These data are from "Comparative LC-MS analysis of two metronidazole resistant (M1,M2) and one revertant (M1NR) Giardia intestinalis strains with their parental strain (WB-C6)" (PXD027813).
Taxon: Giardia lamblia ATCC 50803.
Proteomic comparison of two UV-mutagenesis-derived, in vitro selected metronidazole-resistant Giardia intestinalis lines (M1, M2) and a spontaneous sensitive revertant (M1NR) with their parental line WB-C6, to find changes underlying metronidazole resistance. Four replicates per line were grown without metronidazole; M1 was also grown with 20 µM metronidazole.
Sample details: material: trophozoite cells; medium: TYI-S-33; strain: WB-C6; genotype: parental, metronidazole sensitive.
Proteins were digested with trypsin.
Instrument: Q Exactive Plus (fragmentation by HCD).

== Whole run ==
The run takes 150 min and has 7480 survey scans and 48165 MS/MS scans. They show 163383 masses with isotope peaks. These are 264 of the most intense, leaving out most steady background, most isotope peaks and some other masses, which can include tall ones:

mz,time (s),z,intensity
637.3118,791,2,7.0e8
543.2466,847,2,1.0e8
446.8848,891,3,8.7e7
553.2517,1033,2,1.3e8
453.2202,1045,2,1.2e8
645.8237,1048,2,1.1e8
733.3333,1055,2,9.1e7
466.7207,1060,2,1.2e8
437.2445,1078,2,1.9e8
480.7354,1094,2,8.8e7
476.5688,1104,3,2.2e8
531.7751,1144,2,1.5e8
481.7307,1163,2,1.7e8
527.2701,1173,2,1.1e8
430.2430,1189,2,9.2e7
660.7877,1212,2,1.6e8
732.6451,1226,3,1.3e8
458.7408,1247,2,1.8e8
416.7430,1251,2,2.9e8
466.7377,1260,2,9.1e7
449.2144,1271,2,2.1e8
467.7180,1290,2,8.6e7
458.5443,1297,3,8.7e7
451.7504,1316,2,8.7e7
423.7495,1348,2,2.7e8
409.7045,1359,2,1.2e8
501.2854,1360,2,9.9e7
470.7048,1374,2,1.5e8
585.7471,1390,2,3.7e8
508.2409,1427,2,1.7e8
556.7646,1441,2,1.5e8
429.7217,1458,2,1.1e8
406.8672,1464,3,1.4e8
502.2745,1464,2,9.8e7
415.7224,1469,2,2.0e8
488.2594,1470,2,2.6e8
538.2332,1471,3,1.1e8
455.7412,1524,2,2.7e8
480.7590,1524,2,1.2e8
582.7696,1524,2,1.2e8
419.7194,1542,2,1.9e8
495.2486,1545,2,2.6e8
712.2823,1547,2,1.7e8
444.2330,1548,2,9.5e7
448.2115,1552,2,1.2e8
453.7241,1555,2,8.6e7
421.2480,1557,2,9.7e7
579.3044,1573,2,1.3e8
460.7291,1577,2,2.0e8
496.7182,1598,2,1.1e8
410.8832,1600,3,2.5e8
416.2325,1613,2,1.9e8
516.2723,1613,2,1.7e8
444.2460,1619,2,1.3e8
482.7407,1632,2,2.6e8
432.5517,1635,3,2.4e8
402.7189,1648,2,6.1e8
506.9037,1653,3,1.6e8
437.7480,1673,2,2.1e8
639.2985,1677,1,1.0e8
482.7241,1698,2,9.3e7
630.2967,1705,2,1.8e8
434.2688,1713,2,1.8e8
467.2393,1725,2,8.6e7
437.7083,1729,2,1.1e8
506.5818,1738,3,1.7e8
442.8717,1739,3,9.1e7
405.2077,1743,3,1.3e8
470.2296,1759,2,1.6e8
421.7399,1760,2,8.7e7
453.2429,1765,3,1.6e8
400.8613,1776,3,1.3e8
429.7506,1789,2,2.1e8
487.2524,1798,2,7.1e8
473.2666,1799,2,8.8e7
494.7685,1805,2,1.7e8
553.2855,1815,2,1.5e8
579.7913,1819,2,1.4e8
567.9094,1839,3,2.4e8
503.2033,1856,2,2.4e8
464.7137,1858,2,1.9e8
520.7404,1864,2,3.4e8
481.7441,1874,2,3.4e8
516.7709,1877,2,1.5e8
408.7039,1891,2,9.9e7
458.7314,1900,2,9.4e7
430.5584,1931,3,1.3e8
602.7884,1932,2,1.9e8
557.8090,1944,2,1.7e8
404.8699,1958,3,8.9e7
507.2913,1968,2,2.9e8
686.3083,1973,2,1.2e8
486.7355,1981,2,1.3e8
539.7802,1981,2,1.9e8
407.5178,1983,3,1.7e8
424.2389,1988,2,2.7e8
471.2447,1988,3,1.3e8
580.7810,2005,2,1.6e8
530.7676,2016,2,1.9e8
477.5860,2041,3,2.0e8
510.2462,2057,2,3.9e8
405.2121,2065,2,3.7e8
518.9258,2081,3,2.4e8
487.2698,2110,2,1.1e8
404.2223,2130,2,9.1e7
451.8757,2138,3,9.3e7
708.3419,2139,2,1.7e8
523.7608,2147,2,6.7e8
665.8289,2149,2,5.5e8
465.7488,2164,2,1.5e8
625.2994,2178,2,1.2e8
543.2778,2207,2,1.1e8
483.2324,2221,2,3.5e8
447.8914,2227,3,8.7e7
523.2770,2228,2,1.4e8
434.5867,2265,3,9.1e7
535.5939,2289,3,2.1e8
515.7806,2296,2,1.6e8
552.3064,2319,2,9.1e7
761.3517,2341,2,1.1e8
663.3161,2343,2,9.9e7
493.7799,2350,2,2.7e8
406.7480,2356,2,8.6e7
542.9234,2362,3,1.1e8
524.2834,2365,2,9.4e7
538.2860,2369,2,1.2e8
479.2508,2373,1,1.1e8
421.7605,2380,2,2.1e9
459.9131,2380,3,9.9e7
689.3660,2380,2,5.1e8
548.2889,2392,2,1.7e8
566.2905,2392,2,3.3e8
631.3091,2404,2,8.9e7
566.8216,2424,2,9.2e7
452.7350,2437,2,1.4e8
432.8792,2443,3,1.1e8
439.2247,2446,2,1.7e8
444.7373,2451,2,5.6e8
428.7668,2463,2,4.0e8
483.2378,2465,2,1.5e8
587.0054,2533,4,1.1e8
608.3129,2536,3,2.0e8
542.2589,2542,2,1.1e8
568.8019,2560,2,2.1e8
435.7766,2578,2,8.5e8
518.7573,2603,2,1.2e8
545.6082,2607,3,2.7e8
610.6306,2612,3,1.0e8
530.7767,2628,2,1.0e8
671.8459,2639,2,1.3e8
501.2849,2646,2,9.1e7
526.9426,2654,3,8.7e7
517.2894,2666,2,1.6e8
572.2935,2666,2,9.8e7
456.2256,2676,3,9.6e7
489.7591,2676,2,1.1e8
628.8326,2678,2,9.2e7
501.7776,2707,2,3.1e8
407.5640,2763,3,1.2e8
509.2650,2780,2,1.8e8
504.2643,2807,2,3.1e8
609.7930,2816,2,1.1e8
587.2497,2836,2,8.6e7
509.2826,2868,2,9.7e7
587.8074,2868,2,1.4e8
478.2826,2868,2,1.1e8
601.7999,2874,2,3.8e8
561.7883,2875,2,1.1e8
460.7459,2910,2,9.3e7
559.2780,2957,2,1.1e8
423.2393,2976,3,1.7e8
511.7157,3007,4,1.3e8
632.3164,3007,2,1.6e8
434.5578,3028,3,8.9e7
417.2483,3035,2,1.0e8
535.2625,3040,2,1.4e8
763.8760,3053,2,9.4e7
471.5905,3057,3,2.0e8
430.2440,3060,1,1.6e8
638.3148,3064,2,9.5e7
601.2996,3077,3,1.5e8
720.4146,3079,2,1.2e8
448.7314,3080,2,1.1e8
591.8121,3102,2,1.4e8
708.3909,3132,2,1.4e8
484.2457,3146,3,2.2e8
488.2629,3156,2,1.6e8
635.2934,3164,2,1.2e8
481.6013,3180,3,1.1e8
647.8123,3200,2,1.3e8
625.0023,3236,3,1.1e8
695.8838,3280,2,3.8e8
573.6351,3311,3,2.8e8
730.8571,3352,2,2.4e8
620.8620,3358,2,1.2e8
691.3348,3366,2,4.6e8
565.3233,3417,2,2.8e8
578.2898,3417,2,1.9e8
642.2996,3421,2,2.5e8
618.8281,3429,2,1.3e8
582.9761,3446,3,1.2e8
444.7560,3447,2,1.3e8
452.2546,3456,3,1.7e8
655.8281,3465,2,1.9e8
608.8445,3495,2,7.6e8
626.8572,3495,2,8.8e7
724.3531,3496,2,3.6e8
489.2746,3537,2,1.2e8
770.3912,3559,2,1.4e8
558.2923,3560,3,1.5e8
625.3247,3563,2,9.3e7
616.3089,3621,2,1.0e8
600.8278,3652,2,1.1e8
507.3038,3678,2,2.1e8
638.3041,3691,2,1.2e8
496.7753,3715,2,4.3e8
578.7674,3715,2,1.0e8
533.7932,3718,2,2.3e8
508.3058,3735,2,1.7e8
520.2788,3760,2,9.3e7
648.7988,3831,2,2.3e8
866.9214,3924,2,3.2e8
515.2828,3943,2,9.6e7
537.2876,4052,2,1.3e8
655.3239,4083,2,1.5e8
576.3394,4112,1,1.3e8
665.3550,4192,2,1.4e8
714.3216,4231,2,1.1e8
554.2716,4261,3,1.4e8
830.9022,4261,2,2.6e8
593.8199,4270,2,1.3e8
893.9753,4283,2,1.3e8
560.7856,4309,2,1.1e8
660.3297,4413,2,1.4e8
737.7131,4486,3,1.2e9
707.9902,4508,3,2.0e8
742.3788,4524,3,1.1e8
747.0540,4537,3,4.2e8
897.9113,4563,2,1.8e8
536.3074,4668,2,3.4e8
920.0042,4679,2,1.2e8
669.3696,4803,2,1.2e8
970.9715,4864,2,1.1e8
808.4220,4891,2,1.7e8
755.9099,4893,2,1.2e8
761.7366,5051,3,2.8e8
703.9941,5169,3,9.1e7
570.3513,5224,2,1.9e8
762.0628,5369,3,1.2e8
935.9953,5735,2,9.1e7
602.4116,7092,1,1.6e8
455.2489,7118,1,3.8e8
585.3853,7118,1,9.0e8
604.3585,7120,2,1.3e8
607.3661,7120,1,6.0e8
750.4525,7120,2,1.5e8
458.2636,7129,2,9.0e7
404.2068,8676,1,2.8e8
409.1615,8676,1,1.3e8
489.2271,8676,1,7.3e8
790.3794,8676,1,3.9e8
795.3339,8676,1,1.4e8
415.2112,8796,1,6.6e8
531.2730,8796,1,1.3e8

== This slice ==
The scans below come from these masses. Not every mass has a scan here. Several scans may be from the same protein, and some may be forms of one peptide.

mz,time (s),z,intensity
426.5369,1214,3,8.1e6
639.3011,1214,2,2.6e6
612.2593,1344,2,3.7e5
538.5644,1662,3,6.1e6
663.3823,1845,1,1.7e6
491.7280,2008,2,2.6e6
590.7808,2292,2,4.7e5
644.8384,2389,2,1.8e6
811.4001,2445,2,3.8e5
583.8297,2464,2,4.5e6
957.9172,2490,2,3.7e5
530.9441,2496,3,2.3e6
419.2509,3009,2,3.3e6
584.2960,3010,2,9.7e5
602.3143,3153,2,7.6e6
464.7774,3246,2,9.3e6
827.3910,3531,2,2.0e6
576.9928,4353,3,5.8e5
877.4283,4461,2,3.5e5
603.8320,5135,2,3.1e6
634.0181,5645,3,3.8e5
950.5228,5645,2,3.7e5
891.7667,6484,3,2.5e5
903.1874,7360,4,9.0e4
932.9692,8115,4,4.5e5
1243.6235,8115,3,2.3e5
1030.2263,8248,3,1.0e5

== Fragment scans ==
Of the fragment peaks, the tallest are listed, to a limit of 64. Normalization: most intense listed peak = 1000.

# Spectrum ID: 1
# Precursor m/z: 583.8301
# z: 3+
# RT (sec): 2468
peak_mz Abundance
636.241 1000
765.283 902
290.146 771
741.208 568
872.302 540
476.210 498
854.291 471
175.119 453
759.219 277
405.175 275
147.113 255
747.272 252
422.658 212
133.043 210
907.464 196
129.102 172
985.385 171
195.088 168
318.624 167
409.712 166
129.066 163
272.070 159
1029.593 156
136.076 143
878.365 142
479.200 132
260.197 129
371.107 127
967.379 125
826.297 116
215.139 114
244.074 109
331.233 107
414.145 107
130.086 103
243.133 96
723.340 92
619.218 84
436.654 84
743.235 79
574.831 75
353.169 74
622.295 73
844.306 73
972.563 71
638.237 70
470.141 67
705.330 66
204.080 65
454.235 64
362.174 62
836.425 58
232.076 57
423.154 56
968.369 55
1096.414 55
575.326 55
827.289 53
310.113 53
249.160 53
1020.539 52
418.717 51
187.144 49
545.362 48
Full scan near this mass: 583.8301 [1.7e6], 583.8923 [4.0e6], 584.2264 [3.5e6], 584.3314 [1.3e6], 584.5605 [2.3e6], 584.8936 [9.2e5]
Top candidate: none found
A peptide near this m/z would explain some peaks: HGENAITIAIK [z=2] - 147.113 y1 | 195.088 b2 | 260.197 y2 | 331.233 y3 | 545.362 y5 | 622.295 b6 | 723.340 b7 | 836.425 b8 | 907.464 b9 | 1029.593 y10

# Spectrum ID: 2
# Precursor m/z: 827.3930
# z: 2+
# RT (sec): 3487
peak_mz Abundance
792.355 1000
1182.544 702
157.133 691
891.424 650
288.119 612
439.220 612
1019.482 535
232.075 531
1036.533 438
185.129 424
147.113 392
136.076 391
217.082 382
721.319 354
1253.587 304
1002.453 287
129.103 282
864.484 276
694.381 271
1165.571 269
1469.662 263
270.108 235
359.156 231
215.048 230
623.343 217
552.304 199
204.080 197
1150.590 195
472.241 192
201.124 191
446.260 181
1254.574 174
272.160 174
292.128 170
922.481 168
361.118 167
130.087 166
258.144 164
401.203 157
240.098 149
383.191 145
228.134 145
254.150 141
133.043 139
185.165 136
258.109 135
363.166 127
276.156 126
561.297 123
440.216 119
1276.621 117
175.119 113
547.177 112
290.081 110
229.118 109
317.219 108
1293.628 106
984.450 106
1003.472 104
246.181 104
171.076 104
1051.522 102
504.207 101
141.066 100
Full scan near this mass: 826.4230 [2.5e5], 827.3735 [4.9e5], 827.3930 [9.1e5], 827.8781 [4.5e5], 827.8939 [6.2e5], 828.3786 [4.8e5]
Top candidate: AISEAYQVAC[Carbamidomethyl]DEAVK (confidence 0.99)
Source protein: T-complex protein 1 subunit delta (GL50803_0017482, A8BFG4)
Annotation: 147.113 y1 +K | 246.181 y2 +V | 317.219 y3 +A | 446.260 y4 +E | 721.319 y6 +C[Carbamidomethyl]D | 792.355 y7 +A | 891.424 y8 +V | 1019.482 y9 +Q | 1182.544 y10 +Y | 1253.587 y11 +A | 1469.662 y13 +SE | 185.129 b2 +AI | 272.160 b3 +S | 401.203 b4 +E | 472.241 b5 +A | 129.103 y1-H2O | 130.087 y1-NH3 | 1002.453 y9-NH3 | 254.150 b3-H2O | 383.191 b4-H2O | 157.133 a2 | 201.124 IS internal | 204.080 AC[Carbamidomethyl]-CO internal | 217.082 SE internal | 228.134 QV internal | 232.075 AC[Carbamidomethyl] internal | 270.108 SEA-H2O internal | 288.119 SEA internal | 292.128 YQ internal | 363.166 AYQ internal | 133.043 imm(C(cam)) | 136.076 imm(Y)

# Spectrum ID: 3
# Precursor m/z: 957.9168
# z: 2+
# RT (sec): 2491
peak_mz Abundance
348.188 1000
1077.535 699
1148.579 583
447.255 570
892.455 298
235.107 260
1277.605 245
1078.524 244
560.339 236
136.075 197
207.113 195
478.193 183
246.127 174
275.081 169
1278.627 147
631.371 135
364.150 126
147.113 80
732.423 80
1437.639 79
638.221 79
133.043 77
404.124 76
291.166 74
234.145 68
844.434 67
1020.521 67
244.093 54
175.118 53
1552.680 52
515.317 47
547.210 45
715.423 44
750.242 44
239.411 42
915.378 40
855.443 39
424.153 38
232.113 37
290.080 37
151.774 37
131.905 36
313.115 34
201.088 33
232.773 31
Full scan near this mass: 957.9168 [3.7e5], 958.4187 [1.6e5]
Top candidate: YAENC[Carbamidomethyl]EAGQC[Carbamidomethyl]TAIVGGSK (confidence 0.99)
Source protein: VSP with INR (GL50803_00115830, A8B1N7)
Annotation: 147.113 y1 +K | 234.145 y2 +S | 291.166 y3 +G | 348.188 y4 +G | 447.255 y5 +V | 560.339 y6 +I | 631.371 y7 +A | 732.423 y8 +T | 892.455 y9 +C[Carbamidomethyl] | 1020.521 y10 +Q | 1077.535 y11 +G | 1148.579 y12 +A | 1277.605 y13 +E | 1437.639 y14 +C[Carbamidomethyl] | 235.107 b2 +YA | 364.150 b3 +E | 478.193 b4 +N | 638.221 b5 +C[Carbamidomethyl] | 750.242 b6-NH3 | 207.113 a2 | 201.088 AE internal | 244.093 EN internal | 275.081 NC[Carbamidomethyl] internal | 290.080 C[Carbamidomethyl]E internal | 404.124 ENC[Carbamidomethyl] internal | 133.043 imm(C(cam)) | 136.075 imm(Y)

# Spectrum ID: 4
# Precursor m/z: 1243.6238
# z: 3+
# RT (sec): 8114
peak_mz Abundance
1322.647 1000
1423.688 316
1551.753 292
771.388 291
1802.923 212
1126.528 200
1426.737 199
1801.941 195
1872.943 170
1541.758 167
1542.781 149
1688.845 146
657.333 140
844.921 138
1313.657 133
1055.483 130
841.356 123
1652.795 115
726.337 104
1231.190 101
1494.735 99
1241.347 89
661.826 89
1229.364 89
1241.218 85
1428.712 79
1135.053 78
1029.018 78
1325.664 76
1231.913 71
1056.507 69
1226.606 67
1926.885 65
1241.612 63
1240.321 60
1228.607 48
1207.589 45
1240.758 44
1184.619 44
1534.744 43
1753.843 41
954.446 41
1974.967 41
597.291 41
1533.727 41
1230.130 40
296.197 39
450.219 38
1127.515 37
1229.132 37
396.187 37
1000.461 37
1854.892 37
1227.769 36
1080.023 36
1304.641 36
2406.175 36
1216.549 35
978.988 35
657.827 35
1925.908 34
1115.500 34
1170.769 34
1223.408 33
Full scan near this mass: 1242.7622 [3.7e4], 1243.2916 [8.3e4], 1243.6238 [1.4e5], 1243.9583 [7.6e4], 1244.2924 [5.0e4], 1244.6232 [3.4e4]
Top candidate: ITVIDDIEREEIDFIATTTGATPVATIDEFTSDK via the M+2 peak (confidence 0.99)
Source protein: T-complex protein 1 subunit delta (GL50803_0017482, A8BFG4)
Annotation: 450.219 y4 | 597.291 y5 +F | 726.337 y6 +E | 841.356 y7 +D | 954.446 y8 +I | 1055.483 y9 +T | 1126.528 y10 +A | 1322.647 y12 +PV | 661.826 y12²⁺ | 1423.688 y13 +T | 1494.735 y14 +A | 1551.753 y15 +G | 1652.795 y16 +T | 1753.843 y17 +T | 1854.892 y18 +T | 1925.908 y19 +A | 1207.589 y23²⁺ | 657.333 b6 | 1184.619 b10 | 1313.657 b11 +E | 1426.737 b12 +I | 1541.758 b13 +D | 771.388 b13²⁺ | 1688.845 b14 +F | 844.921 b14²⁺ | 1801.941 b15 +I | 1872.943 b16 +A | 1304.641 y12-H2O | 1533.727 y15-H2O | 1534.744 y15-NH3 | 296.197 b3-H2O | 978.988 b17-NH3²⁺ | 1029.018 b18-H2O²⁺ | 1080.023 b19-NH3²⁺

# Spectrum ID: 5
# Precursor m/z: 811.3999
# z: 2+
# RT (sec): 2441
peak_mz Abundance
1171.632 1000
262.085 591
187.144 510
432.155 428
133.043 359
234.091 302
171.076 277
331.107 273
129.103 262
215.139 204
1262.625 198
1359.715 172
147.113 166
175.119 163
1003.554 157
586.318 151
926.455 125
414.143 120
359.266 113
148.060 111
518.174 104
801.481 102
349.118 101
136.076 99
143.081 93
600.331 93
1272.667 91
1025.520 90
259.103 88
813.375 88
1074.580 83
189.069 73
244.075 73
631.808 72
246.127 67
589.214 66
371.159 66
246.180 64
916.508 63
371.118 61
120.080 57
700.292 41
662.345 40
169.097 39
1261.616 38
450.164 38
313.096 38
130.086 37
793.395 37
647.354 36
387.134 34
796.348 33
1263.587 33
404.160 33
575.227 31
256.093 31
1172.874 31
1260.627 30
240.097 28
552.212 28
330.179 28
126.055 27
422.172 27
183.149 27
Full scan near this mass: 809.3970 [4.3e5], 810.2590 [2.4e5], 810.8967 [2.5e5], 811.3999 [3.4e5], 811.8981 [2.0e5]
Top candidate: C[Carbamidomethyl]TSTPASDSGNAIIVK via the M+1 peak (confidence 0.99)
Source protein: VSP with INR (GL50803_00115830, A8B1N7)
Annotation: 147.113 y1 +K | 246.180 y2 +V | 359.266 y3 +I | 801.481 y8 | 916.508 y9 +D | 1074.580 y11 +AS | 1171.632 y12 +P | 586.318 y12²⁺ | 1272.667 y13 +T | 1359.715 y14 +S | 262.085 b2 +C[Carbamidomethyl]T | 349.118 b3 +S | 450.164 b4 +T | 129.103 y1-H2O | 130.086 y1-NH3 | 244.075 b2-H2O | 331.107 b3-H2O | 432.155 b4-H2O | 133.043 a1 | 234.091 a2 | 422.172 a4 | 169.097 PA internal | 259.103 SGN internal | 371.159 PASD internal

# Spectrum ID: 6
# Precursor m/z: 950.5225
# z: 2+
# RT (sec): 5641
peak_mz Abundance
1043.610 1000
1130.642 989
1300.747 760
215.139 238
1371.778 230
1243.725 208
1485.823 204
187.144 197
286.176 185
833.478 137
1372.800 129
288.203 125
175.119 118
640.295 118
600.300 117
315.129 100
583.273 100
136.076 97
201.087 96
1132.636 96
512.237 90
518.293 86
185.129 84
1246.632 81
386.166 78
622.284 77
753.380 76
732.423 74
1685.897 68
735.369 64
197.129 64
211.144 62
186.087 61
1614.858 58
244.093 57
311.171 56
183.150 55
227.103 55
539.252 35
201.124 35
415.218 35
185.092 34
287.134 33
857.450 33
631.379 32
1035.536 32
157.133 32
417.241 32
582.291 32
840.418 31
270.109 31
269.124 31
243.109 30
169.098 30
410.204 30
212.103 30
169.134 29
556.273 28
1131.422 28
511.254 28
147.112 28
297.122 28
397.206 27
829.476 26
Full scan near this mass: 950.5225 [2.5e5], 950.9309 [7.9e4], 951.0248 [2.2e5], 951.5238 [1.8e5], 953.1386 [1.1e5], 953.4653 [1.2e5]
Top candidate: TLAENAGLSPITTLTELR (confidence 0.99)
Source protein: T-complex protein 1 subunit delta (GL50803_0017482, A8BFG4)
Annotation: 175.119 y1 +R | 288.203 y2 +L | 417.241 y3 +E | 518.293 y4 +T | 631.379 y5 +L | 732.423 y6 +T | 833.478 y7 +T | 1043.610 y9 +PI | 1130.642 y10 +S | 1243.725 y11 +L | 1300.747 y12 +G | 1371.778 y13 +A | 1485.823 y14 +N | 1614.858 y15 +E | 1685.897 y16 +A | 215.139 b2 +TL | 286.176 b3 +A | 415.218 b4 +E | 600.300 b6 +NA | 197.129 b2-H2O | 397.206 b4-H2O | 511.254 b5-H2O | 512.237 b5-NH3 | 582.291 b6-H2O | 583.273 b6-NH3 | 640.295 b7-NH3 | 753.380 b8-NH3 | 840.418 b9-NH3 | 187.144 a2 | 157.133 LA-CO internal | 183.150 PI-CO internal | 185.092 SP internal | 185.129 LA internal | 186.087 NA internal | 201.087 AE internal | 201.124 LS internal | 211.144 PI internal | 243.109 NAG internal | 244.093 EN internal | 297.122 AEN-H2O internal | 315.129 AEN internal | 386.166 AENA internal

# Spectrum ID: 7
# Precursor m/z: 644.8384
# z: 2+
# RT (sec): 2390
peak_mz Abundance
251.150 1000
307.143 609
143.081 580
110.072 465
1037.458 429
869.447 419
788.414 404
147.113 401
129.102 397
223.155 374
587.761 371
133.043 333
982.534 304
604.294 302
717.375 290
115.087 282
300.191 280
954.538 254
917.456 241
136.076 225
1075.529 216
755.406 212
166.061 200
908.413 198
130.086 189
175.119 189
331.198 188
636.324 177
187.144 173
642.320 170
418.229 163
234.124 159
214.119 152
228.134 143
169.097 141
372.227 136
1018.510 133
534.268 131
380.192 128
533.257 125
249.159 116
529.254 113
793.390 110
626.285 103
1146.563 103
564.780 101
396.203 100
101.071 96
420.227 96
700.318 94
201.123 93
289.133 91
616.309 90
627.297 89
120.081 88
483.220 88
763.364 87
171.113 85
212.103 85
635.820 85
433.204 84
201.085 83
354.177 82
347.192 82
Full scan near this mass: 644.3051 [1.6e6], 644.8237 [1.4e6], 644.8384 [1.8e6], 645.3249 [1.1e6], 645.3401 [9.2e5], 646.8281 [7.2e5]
Top candidate: NREELINIC[Carbamidomethyl]K (confidence 0.99)
Source protein: T-complex protein 1 subunit delta (GL50803_0017482, A8BFG4)
Annotation: 147.113 y1 +K | 307.143 y2 +C[Carbamidomethyl] | 420.227 y3 +I | 534.268 y4 +N | 642.320 b5 | 755.406 b6 +I | 869.447 b7 +N | 982.534 b8 +I | 129.102 y1-H2O | 130.086 y1-NH3 | 289.133 y2-H2O | 954.538 a8 | 636.324 prec-NH3²⁺ | 133.043 imm(C(cam))

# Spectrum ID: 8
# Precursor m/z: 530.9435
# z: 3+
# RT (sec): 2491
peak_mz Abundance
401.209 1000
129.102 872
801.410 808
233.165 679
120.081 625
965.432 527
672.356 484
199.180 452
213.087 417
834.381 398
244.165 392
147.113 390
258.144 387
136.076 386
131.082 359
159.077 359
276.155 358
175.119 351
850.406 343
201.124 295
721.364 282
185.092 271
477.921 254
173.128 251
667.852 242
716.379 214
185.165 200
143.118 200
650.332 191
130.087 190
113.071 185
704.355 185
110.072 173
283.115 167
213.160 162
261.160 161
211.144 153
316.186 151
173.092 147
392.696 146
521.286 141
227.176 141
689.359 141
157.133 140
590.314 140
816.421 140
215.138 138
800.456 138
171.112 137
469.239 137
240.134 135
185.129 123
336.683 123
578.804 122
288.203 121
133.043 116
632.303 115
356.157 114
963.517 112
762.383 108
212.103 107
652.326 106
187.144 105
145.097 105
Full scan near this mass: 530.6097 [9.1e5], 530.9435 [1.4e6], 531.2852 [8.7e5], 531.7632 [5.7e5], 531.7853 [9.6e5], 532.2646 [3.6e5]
Top candidate: LTITENKNEIMER (confidence 0.70) or another sequence or form (confidence 0.30)
Source protein: Uncharacterized protein (GL50803_0013604, D3KGU0), if the peptide is right
Annotation: 175.119 y1 +R | 632.303 y10²⁺ | 215.138 b2 +LT | 672.356 b6 | 800.456 b7 +K | 187.144 a2

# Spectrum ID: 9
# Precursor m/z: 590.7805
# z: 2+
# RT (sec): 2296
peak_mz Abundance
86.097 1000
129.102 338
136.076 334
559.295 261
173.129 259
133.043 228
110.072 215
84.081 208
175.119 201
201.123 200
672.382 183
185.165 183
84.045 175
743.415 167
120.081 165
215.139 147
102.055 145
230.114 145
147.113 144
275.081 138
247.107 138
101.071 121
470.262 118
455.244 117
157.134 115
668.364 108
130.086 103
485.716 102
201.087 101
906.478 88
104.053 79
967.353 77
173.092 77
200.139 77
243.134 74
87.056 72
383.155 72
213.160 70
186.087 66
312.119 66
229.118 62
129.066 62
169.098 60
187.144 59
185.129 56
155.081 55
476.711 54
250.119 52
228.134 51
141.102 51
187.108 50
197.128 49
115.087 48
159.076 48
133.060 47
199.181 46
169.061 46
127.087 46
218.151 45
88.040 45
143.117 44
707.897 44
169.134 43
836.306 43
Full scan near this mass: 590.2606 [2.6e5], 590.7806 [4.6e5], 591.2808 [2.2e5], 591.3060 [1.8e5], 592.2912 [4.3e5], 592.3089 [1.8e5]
Top candidate: GGC[Carbamidomethyl]YAIGGNVGR (confidence 0.90)
Source protein: VSP with INR (GL50803_00115830, A8B1N7)
Annotation: 175.119 y1 +R | 559.295 y6 | 672.382 y7 +I | 743.415 y8 +A | 906.478 y9 +Y | 275.081 b3 +GGC[Carbamidomethyl] | 87.056 a2 | 228.134 IGG internal | 86.097 imm(L/I) | 133.043 imm(C(cam)) | 136.076 imm(Y)

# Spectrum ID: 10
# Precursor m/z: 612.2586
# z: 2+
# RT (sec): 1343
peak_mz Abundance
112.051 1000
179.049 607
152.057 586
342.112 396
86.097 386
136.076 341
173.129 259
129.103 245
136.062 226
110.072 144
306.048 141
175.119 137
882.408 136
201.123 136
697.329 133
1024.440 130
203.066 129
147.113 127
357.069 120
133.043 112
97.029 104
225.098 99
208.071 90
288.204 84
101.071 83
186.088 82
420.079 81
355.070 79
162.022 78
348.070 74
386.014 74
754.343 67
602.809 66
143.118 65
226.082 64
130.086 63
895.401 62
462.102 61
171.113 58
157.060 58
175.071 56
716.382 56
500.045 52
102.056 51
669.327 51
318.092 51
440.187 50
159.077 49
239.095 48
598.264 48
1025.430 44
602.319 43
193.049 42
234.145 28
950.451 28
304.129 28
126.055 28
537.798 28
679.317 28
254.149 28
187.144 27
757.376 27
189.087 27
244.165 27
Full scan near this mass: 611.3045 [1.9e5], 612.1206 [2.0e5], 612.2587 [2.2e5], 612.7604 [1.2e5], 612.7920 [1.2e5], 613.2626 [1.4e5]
Top candidate: SHSQTGVGQYC[Carbamidomethyl] (confidence 0.99)
Source protein: T-complex protein 1 subunit delta (GL50803_0017482, A8BFG4)
Annotation: 179.049 y1 +C[Carbamidomethyl] | 342.112 y2 +Y | 225.098 b2 +SH | 440.187 b4 +SQ | 598.264 b6 +TG | 697.329 b7 +V | 754.343 b8 +G | 882.408 b9 +Q | 679.317 b7-H2O | 669.327 a7 | 101.071 imm(Q) | 110.072 imm(H) | 133.043 imm(C(cam)) | 136.076 imm(Y)

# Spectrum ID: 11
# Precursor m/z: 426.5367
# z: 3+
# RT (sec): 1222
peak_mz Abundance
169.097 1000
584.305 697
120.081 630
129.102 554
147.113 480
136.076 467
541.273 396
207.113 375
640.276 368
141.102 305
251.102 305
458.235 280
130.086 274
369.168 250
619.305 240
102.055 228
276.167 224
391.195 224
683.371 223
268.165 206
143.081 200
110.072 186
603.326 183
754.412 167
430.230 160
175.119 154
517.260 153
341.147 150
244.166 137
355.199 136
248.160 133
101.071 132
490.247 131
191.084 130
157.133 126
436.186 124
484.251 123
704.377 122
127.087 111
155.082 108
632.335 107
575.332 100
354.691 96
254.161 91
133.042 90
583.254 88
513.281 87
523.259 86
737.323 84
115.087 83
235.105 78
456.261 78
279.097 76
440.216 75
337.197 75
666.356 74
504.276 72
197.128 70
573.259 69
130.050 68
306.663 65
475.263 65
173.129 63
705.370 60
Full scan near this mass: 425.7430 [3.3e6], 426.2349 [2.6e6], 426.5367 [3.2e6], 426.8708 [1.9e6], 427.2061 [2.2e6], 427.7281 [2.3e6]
Top candidate: RPTEGPGFC[Carbamidomethyl]EK (confidence 0.99)
Source protein: T-complex protein 1 subunit delta (GL50803_0017482, A8BFG4)
Annotation: 147.113 y1 +K | 436.186 y3 +C[Carbamidomethyl]E | 583.254 y4 +F | 640.276 y5 +G | 737.323 y6 +P | 369.168 y6²⁺ | 254.161 b2 +RP | 484.251 b4 +TE | 541.273 b5 +G | 129.102 y1-H2O | 130.086 y1-NH3 | 337.197 b3-H2O | 523.259 b5-H2O | 513.281 a5 | 341.147 EGPG internal | 102.055 imm(E) | 120.081 imm(F) | 133.042 imm(C(cam))

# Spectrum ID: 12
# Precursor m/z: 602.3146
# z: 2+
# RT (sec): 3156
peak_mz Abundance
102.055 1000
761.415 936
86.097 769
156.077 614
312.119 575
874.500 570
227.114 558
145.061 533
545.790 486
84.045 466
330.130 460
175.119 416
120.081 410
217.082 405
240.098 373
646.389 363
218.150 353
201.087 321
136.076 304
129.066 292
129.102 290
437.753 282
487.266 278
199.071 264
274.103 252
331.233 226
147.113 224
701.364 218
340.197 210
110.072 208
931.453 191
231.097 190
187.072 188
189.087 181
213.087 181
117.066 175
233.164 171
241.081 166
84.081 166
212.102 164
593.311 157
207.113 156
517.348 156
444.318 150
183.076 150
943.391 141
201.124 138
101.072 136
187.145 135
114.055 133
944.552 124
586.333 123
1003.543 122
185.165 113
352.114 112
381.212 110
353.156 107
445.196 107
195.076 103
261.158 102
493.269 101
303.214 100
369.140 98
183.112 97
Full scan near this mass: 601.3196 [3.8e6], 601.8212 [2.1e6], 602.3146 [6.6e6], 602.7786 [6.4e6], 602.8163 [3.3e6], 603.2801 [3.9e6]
Top candidate: [Acetyl]-ASELDETIKR (confidence 0.99)
Source protein: Dynein light chain roadblock (GL50803_0014270, A0A644F9N4)
Annotation: 175.119 y1 +R | 303.214 y2 +K | 517.348 y4 +TI | 646.389 y5 +E | 761.415 y6 +D | 381.212 y6²⁺ | 874.500 y7 +L | 437.753 y7²⁺ | 1003.543 y8 +E | 545.790 y9²⁺ +S | 114.055 b1 +[Acetyl]-A | 201.087 b2 +S | 330.130 b3 +E | 493.269 y8-H2O²⁺ | 183.076 b2-H2O | 312.119 b3-H2O | 593.311 prec-H2O²⁺ | 445.196 SELD internal | 84.045 imm(E-H2O) | 84.081 imm(K-NH3) | 86.097 imm(L/I) | 102.055 imm(E)

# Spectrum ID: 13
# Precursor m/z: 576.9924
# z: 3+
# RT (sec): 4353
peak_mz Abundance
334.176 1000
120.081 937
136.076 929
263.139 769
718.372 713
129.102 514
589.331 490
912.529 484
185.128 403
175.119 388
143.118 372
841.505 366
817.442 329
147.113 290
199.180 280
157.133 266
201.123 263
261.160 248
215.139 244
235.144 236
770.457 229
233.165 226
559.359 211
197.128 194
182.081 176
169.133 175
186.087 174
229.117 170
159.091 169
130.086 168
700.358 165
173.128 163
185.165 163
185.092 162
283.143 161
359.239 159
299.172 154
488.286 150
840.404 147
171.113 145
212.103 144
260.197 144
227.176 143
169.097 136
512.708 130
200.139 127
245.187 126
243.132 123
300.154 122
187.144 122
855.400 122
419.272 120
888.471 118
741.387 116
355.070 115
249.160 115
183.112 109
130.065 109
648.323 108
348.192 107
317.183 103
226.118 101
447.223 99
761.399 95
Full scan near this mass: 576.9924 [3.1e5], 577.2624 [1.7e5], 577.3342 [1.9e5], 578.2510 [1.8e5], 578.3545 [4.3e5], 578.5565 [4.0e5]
Top candidate: KGFIIPGGAAVETEIAR (confidence 0.99)
Source protein: T-complex protein 1 subunit delta (GL50803_0017482, A8BFG4)
Annotation: 175.119 y1 +R | 359.239 y3 +IA | 488.286 y4 +E | 589.331 y5 +T | 718.372 y6 +E | 817.442 y7 +V | 888.471 y8 +A | 559.359 b5 | 770.457 b8 +PGG | 912.529 b10 +AA | 700.358 y6-H2O | 169.097 b2-NH3 | 186.087 GGA internal | 212.103 PGG internal | 283.143 PGGA internal | 299.172 GAAV internal | 300.154 AVE internal | 120.081 imm(F)

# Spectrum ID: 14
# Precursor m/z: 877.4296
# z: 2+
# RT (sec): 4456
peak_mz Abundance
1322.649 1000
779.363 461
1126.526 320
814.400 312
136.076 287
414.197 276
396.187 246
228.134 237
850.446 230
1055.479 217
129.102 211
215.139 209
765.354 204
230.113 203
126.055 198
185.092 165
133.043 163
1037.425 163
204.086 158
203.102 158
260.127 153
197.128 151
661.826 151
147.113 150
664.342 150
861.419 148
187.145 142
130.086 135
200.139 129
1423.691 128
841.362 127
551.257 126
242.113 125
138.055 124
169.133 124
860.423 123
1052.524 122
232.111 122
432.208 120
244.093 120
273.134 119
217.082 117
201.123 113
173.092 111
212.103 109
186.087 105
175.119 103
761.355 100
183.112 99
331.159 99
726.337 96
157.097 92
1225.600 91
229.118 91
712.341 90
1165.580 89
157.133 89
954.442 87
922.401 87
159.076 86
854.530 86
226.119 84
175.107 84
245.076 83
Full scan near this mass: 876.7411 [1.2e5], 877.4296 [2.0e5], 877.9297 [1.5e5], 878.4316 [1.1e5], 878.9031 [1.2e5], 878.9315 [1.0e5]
Top candidate: TTGATPVATIDEFTSDK (confidence 0.99)
Source protein: T-complex protein 1 subunit delta (GL50803_0017482, A8BFG4)
Annotation: 147.113 y1 +K | 726.337 y6 | 841.362 y7 +D | 954.442 y8 +I | 1055.479 y9 +T | 1126.526 y10 +A | 1225.600 y11 +V | 1322.649 y12 +P | 661.826 y12²⁺ | 1423.691 y13 +T | 712.341 y13²⁺ | 203.102 b2 +TT | 260.127 b3 +G | 331.159 b4 +A | 432.208 b5 +T | 129.102 y1-H2O | 130.086 y1-NH3 | 185.092 b2-H2O | 242.113 b3-H2O | 414.197 b5-H2O | 175.107 a2 | 212.103 TGA-H2O internal | 230.113 TGA internal

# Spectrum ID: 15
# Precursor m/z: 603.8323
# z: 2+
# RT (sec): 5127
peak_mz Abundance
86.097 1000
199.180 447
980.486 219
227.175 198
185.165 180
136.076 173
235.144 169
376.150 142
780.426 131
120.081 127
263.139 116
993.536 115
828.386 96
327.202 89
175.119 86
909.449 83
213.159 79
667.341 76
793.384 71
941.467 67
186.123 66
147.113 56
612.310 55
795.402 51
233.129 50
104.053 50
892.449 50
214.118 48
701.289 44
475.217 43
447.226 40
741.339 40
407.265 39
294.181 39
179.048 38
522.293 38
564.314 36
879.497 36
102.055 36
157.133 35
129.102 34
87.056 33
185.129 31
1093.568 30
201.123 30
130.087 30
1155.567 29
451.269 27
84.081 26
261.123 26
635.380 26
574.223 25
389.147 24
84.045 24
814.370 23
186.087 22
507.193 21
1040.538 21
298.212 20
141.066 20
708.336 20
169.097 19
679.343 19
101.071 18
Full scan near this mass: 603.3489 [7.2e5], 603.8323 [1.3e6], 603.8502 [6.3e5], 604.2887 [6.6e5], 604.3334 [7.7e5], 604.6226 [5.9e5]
Top candidate: LLANC[Carbamidomethyl]LDLFK (confidence 0.99)
Source protein: T-complex protein 1 subunit delta (GL50803_0017482, A8BFG4)
Annotation: 147.113 y1 +K | 294.181 y2 +F | 407.265 y3 +L | 522.293 y4 +D | 635.380 y5 +L | 795.402 y6 +C[Carbamidomethyl] | 909.449 y7 +N | 980.486 y8 +A | 1093.568 y9 +L | 227.175 b2 +LL | 298.212 b3 +A | 129.102 y1-H2O | 130.087 y1-NH3 | 199.180 a2 | 157.133 LA-CO internal | 185.129 LA internal | 186.087 AN internal | 389.147 C[Carbamidomethyl]LD internal | 84.081 imm(K-NH3) | 86.097 imm(L/I) | 87.056 imm(N) | 120.081 imm(F)

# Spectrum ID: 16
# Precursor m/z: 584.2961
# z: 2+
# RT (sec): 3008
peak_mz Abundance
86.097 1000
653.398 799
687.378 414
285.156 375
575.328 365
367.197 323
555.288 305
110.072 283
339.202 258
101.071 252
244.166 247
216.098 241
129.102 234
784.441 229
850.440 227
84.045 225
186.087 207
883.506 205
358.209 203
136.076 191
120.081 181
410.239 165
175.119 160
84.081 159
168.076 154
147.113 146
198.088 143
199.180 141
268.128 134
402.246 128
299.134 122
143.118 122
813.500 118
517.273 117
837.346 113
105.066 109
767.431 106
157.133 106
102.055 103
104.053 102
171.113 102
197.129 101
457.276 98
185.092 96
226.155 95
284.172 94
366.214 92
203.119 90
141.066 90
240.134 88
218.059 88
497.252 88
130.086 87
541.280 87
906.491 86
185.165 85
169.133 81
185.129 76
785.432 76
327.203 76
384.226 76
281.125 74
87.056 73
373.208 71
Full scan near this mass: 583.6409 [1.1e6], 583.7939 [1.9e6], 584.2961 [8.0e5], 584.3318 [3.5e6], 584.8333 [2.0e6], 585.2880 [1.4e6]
Top candidate: GGTTYGLDINR via the M+1 peak (confidence 0.99)
Source protein: T-complex protein 1 subunit delta (GL50803_0017482, A8BFG4)
Annotation: 175.119 y1 +R | 402.246 y3 +IN | 517.273 y4 +D | 687.378 y6 +GL | 850.440 y7 +Y | 555.288 y10²⁺ +GTT | 216.098 b3 +GGT | 198.088 b3-H2O | 299.134 b4-H2O | 87.056 a2 | 86.097 imm(L/I) | 136.076 imm(Y)

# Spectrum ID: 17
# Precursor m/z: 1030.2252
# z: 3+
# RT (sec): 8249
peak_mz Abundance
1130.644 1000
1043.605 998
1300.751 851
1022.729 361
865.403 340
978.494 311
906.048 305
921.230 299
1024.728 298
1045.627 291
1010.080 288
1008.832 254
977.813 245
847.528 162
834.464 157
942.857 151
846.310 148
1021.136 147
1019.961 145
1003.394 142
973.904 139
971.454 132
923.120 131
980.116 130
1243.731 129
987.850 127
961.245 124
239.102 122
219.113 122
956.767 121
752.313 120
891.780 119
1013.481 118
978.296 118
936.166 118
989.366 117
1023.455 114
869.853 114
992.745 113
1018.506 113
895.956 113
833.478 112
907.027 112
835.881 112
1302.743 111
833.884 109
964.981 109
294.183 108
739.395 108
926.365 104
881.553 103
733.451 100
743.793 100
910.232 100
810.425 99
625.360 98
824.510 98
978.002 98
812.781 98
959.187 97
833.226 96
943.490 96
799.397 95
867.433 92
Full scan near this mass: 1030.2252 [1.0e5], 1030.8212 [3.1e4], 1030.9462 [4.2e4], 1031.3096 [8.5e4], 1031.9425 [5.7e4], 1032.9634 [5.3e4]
Top candidate: AFADAFEIIPLTLAENAGLSPITTLTELR via the M+1 peak (confidence 0.90)
Source protein: T-complex protein 1 subunit delta (GL50803_0017482, A8BFG4)
Annotation: 833.478 y7 | 1043.605 y9 +PI | 1130.644 y10 +S | 1243.731 y11 +L | 1300.751 y12 +G | 219.113 b2 +AF | 752.313 b7 | 865.403 b8 +I | 978.494 b9 +I | 834.464 y16-H2O²⁺ | 625.360 PLTLAE internal

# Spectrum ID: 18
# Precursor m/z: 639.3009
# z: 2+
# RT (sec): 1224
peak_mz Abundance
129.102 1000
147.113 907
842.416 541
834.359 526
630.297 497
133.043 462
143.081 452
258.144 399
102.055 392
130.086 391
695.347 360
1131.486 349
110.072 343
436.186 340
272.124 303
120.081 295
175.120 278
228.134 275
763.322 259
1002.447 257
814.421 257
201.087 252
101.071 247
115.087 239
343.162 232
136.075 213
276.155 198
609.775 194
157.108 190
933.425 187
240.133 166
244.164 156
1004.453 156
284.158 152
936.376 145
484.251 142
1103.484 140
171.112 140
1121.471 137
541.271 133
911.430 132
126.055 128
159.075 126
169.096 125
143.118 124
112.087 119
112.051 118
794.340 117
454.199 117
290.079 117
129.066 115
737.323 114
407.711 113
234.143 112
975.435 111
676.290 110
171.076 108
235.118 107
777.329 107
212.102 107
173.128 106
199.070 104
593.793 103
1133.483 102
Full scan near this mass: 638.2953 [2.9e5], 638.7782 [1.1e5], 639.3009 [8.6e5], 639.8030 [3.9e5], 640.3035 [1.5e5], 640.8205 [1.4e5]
Same neutral mass as scan 11, at another charge and at about the same time. Recurring here: that scan's b4, b5, y1, y3 and y6.
Top candidate: RPTEGPGFC[Carbamidomethyl]EK (confidence 0.99)
Source protein: T-complex protein 1 subunit delta (GL50803_0017482, A8BFG4)
Annotation: 147.113 y1 +K | 276.155 y2 +E | 436.186 y3 +C[Carbamidomethyl] | 737.323 y6 +PGF | 794.340 y7 +G | 484.251 b4 | 541.271 b5 +G | 695.347 b7 +PG | 842.416 b8 +F | 1002.447 b9 +C[Carbamidomethyl] | 1131.486 b10 +E | 129.102 y1-H2O | 130.086 y1-NH3 | 258.144 y2-H2O | 777.329 y7-NH3 | 1103.484 y10-H2O | 814.421 a8 | 630.297 prec-H2O²⁺ | 212.102 GPG internal | 102.055 imm(E) | 112.087 imm(R-NH3) | 120.081 imm(F) | 133.043 imm(C(cam))

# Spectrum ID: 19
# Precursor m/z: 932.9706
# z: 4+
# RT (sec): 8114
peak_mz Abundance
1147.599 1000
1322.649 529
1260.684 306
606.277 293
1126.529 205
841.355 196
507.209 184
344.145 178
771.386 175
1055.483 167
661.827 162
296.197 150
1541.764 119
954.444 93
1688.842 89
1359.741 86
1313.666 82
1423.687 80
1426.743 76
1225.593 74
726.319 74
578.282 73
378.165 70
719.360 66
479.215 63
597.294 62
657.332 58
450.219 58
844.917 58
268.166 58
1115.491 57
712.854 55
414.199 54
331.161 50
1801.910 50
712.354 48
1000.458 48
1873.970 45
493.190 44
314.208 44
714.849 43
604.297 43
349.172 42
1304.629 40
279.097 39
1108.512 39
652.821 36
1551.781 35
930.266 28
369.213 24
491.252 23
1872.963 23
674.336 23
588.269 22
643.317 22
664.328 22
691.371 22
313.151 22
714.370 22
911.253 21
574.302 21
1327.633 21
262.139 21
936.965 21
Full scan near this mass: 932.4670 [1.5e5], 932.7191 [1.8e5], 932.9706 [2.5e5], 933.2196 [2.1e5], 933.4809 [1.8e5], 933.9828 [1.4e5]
Top candidate: ITVIDDIEREEIDFIATTTGATPVATIDEFTSDK via the M+2 peak (confidence 0.99)
Source protein: T-complex protein 1 subunit delta (GL50803_0017482, A8BFG4)
Annotation: 262.139 y2 +DK | 349.172 y3 +S | 450.219 y4 +T | 597.294 y5 +F | 726.319 y6 +E | 841.355 y7 +D | 954.444 y8 +I | 1055.483 y9 +T | 1126.529 y10 +A | 1225.593 y11 +V | 1322.649 y12 +P | 661.827 y12²⁺ | 1423.687 y13 +T | 712.354 y13²⁺ | 1551.781 y15 +GA | 314.208 b3 +ITV | 1313.666 b11 | 657.332 b11²⁺ | 1426.743 b12 +I | 1541.764 b13 +D | 771.386 b13²⁺ | 1688.842 b14 +F | 844.917 b14²⁺ | 1801.910 b15 +I | 1872.963 b16 +A | 936.965 b16²⁺ | 331.161 y3-H2O | 1108.512 y10-H2O | 604.297 y11-H2O²⁺ | 1304.629 y12-H2O | 652.821 y12-H2O²⁺ | 1327.633 y25-H2O²⁺ | 296.197 b3-H2O | 268.166 PVA internal | 344.145 IDD internal | 369.213 ATPV internal | 378.165 EFT internal | 493.190 DEFT internal | 712.854 y13²⁺ 13C | 1873.970 b16 13C

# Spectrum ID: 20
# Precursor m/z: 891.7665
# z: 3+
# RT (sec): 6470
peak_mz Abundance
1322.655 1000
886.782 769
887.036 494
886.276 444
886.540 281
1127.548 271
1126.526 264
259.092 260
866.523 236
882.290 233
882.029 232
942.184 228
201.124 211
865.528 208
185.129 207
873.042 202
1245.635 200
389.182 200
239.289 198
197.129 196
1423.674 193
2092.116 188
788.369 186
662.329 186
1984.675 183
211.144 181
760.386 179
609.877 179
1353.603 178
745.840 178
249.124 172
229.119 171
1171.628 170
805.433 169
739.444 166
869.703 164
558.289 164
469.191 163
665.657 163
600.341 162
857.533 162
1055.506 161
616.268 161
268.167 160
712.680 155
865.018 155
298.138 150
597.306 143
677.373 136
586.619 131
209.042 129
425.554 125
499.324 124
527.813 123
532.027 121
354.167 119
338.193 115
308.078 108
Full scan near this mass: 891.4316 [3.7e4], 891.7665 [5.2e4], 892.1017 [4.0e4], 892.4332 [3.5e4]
Top candidate: EEIDFIATTTGATPVATIDEFTSDK via the M+1 peak (confidence 0.60) or another sequence or form (confidence 0.40)
Source protein: T-complex protein 1 subunit delta (GL50803_0017482, A8BFG4), if the peptide is right
Annotation: 1055.506 y9 | 1126.526 y10 +A | 1322.655 y12 +PV | 1423.674 y13 +T | 259.092 b2 +EE | 354.167 b3-H2O | 469.191 b4-H2O | 616.268 b5-H2O

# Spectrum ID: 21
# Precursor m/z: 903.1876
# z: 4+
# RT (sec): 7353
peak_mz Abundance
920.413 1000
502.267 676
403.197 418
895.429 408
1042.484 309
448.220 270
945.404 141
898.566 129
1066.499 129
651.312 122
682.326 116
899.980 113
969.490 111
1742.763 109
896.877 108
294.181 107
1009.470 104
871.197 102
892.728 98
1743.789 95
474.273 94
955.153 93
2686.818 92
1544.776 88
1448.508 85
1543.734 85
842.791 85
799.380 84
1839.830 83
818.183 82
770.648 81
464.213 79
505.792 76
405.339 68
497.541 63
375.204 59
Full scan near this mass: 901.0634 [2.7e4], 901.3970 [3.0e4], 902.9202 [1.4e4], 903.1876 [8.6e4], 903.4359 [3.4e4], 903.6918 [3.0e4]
Top candidate: no peptide assigned

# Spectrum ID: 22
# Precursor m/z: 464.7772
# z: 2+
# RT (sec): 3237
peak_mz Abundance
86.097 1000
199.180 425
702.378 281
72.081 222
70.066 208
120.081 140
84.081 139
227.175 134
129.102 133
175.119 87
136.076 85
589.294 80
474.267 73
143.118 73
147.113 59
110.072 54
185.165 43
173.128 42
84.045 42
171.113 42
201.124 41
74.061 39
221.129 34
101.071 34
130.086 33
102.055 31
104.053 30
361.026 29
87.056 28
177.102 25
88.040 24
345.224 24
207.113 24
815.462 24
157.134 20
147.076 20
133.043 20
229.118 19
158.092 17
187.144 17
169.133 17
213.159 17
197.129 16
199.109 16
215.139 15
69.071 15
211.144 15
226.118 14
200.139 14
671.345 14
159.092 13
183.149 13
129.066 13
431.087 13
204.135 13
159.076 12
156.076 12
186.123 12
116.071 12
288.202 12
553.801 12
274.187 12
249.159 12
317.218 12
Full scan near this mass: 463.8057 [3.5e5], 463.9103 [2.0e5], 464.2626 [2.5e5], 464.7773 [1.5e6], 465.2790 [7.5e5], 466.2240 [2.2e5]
Top candidate: LILDEAVR (confidence 0.99)
Source protein: T-complex protein 1 subunit delta (GL50803_0017482, A8BFG4)
Annotation: 175.119 y1 +R | 274.187 y2 +V | 345.224 y3 +A | 474.267 y4 +E | 589.294 y5 +D | 702.378 y6 +L | 815.462 y7 +I | 227.175 b2 +LI | 158.092 y1-NH3 | 199.180 a2 | 143.118 AV-CO internal | 171.113 AV internal | 201.124 LD-CO internal | 229.118 LD internal | 72.081 imm(V) | 84.045 imm(E-H2O) | 86.097 imm(L/I) | 88.040 imm(D) | 102.055 imm(E)

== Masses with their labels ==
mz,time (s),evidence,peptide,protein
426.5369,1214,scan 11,RPTEGPGFC[Carbamidomethyl]EK,T-complex protein 1 subunit delta (A8BFG4)
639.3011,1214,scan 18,RPTEGPGFC[Carbamidomethyl]EK,T-complex protein 1 subunit delta (A8BFG4)
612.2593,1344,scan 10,SHSQTGVGQYC[Carbamidomethyl],T-complex protein 1 subunit delta (A8BFG4)
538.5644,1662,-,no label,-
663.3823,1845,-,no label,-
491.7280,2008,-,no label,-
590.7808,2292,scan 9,GGC[Carbamidomethyl]YAIGGNVGR,VSP with INR (A8B1N7)
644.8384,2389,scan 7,NREELINIC[Carbamidomethyl]K,T-complex protein 1 subunit delta (A8BFG4)
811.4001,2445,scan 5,C[Carbamidomethyl]TSTPASDSGNAIIVK via the M+1 peak,VSP with INR (A8B1N7)
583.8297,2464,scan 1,no label,-
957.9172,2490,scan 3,YAENC[Carbamidomethyl]EAGQC[Carbamidomethyl]TAIVGGSK,VSP with INR (A8B1N7)
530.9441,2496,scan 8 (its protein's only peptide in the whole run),LTITENKNEIMER (uncertain),"Uncharacterized protein (D3KGU0), if the peptide is right (rests on one peptide)"
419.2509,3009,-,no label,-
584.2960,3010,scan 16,GGTTYGLDINR via the M+1 peak,T-complex protein 1 subunit delta (A8BFG4)
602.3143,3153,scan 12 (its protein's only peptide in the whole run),[Acetyl]-ASELDETIKR,Dynein light chain roadblock (A0A644F9N4) (rests on one peptide)
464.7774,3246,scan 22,LILDEAVR,T-complex protein 1 subunit delta (A8BFG4)
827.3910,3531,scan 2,AISEAYQVAC[Carbamidomethyl]DEAVK,T-complex protein 1 subunit delta (A8BFG4)
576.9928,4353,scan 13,KGFIIPGGAAVETEIAR,T-complex protein 1 subunit delta (A8BFG4)
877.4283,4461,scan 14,TTGATPVATIDEFTSDK,T-complex protein 1 subunit delta (A8BFG4)
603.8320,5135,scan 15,LLANC[Carbamidomethyl]LDLFK,T-complex protein 1 subunit delta (A8BFG4)
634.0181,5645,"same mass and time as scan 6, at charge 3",TLAENAGLSPITTLTELR,T-complex protein 1 subunit delta (A8BFG4)
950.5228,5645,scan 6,TLAENAGLSPITTLTELR,T-complex protein 1 subunit delta (A8BFG4)
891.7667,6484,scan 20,EEIDFIATTTGATPVATIDEFTSDK via the M+1 peak (uncertain),"T-complex protein 1 subunit delta (A8BFG4), if the peptide is right"
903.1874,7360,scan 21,no label,-
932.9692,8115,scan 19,ITVIDDIEREEIDFIATTTGATPVATIDEFTSDK via the M+2 peak,T-complex protein 1 subunit delta (A8BFG4)
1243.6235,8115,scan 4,ITVIDDIEREEIDFIATTTGATPVATIDEFTSDK via the M+2 peak,T-complex protein 1 subunit delta (A8BFG4)
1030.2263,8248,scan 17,AFADAFEIIPLTLAENAGLSPITTLTELR via the M+1 peak,T-complex protein 1 subunit delta (A8BFG4)

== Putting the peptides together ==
- Scans 2, 4, 6, 7, 10, 11, 13, 14, 15, 16, 17, 18, 19 and 22: 12 peptides of T-complex protein 1 subunit delta (GL50803_0017482, A8BFG4). These scans cover residues 99-108, 115-129, 142-151, 212-222, 301-334, 373-380, 395-411, 417-427, 430-458 and 464-474 of its 517 residues. Scan 20 may belong here too.
- Scans 3, 5 and 9: 3 peptides of VSP with INR (GL50803_00115830, A8B1N7). These scans cover residues 92-103, 274-289 and 404-421 of its 633 residues.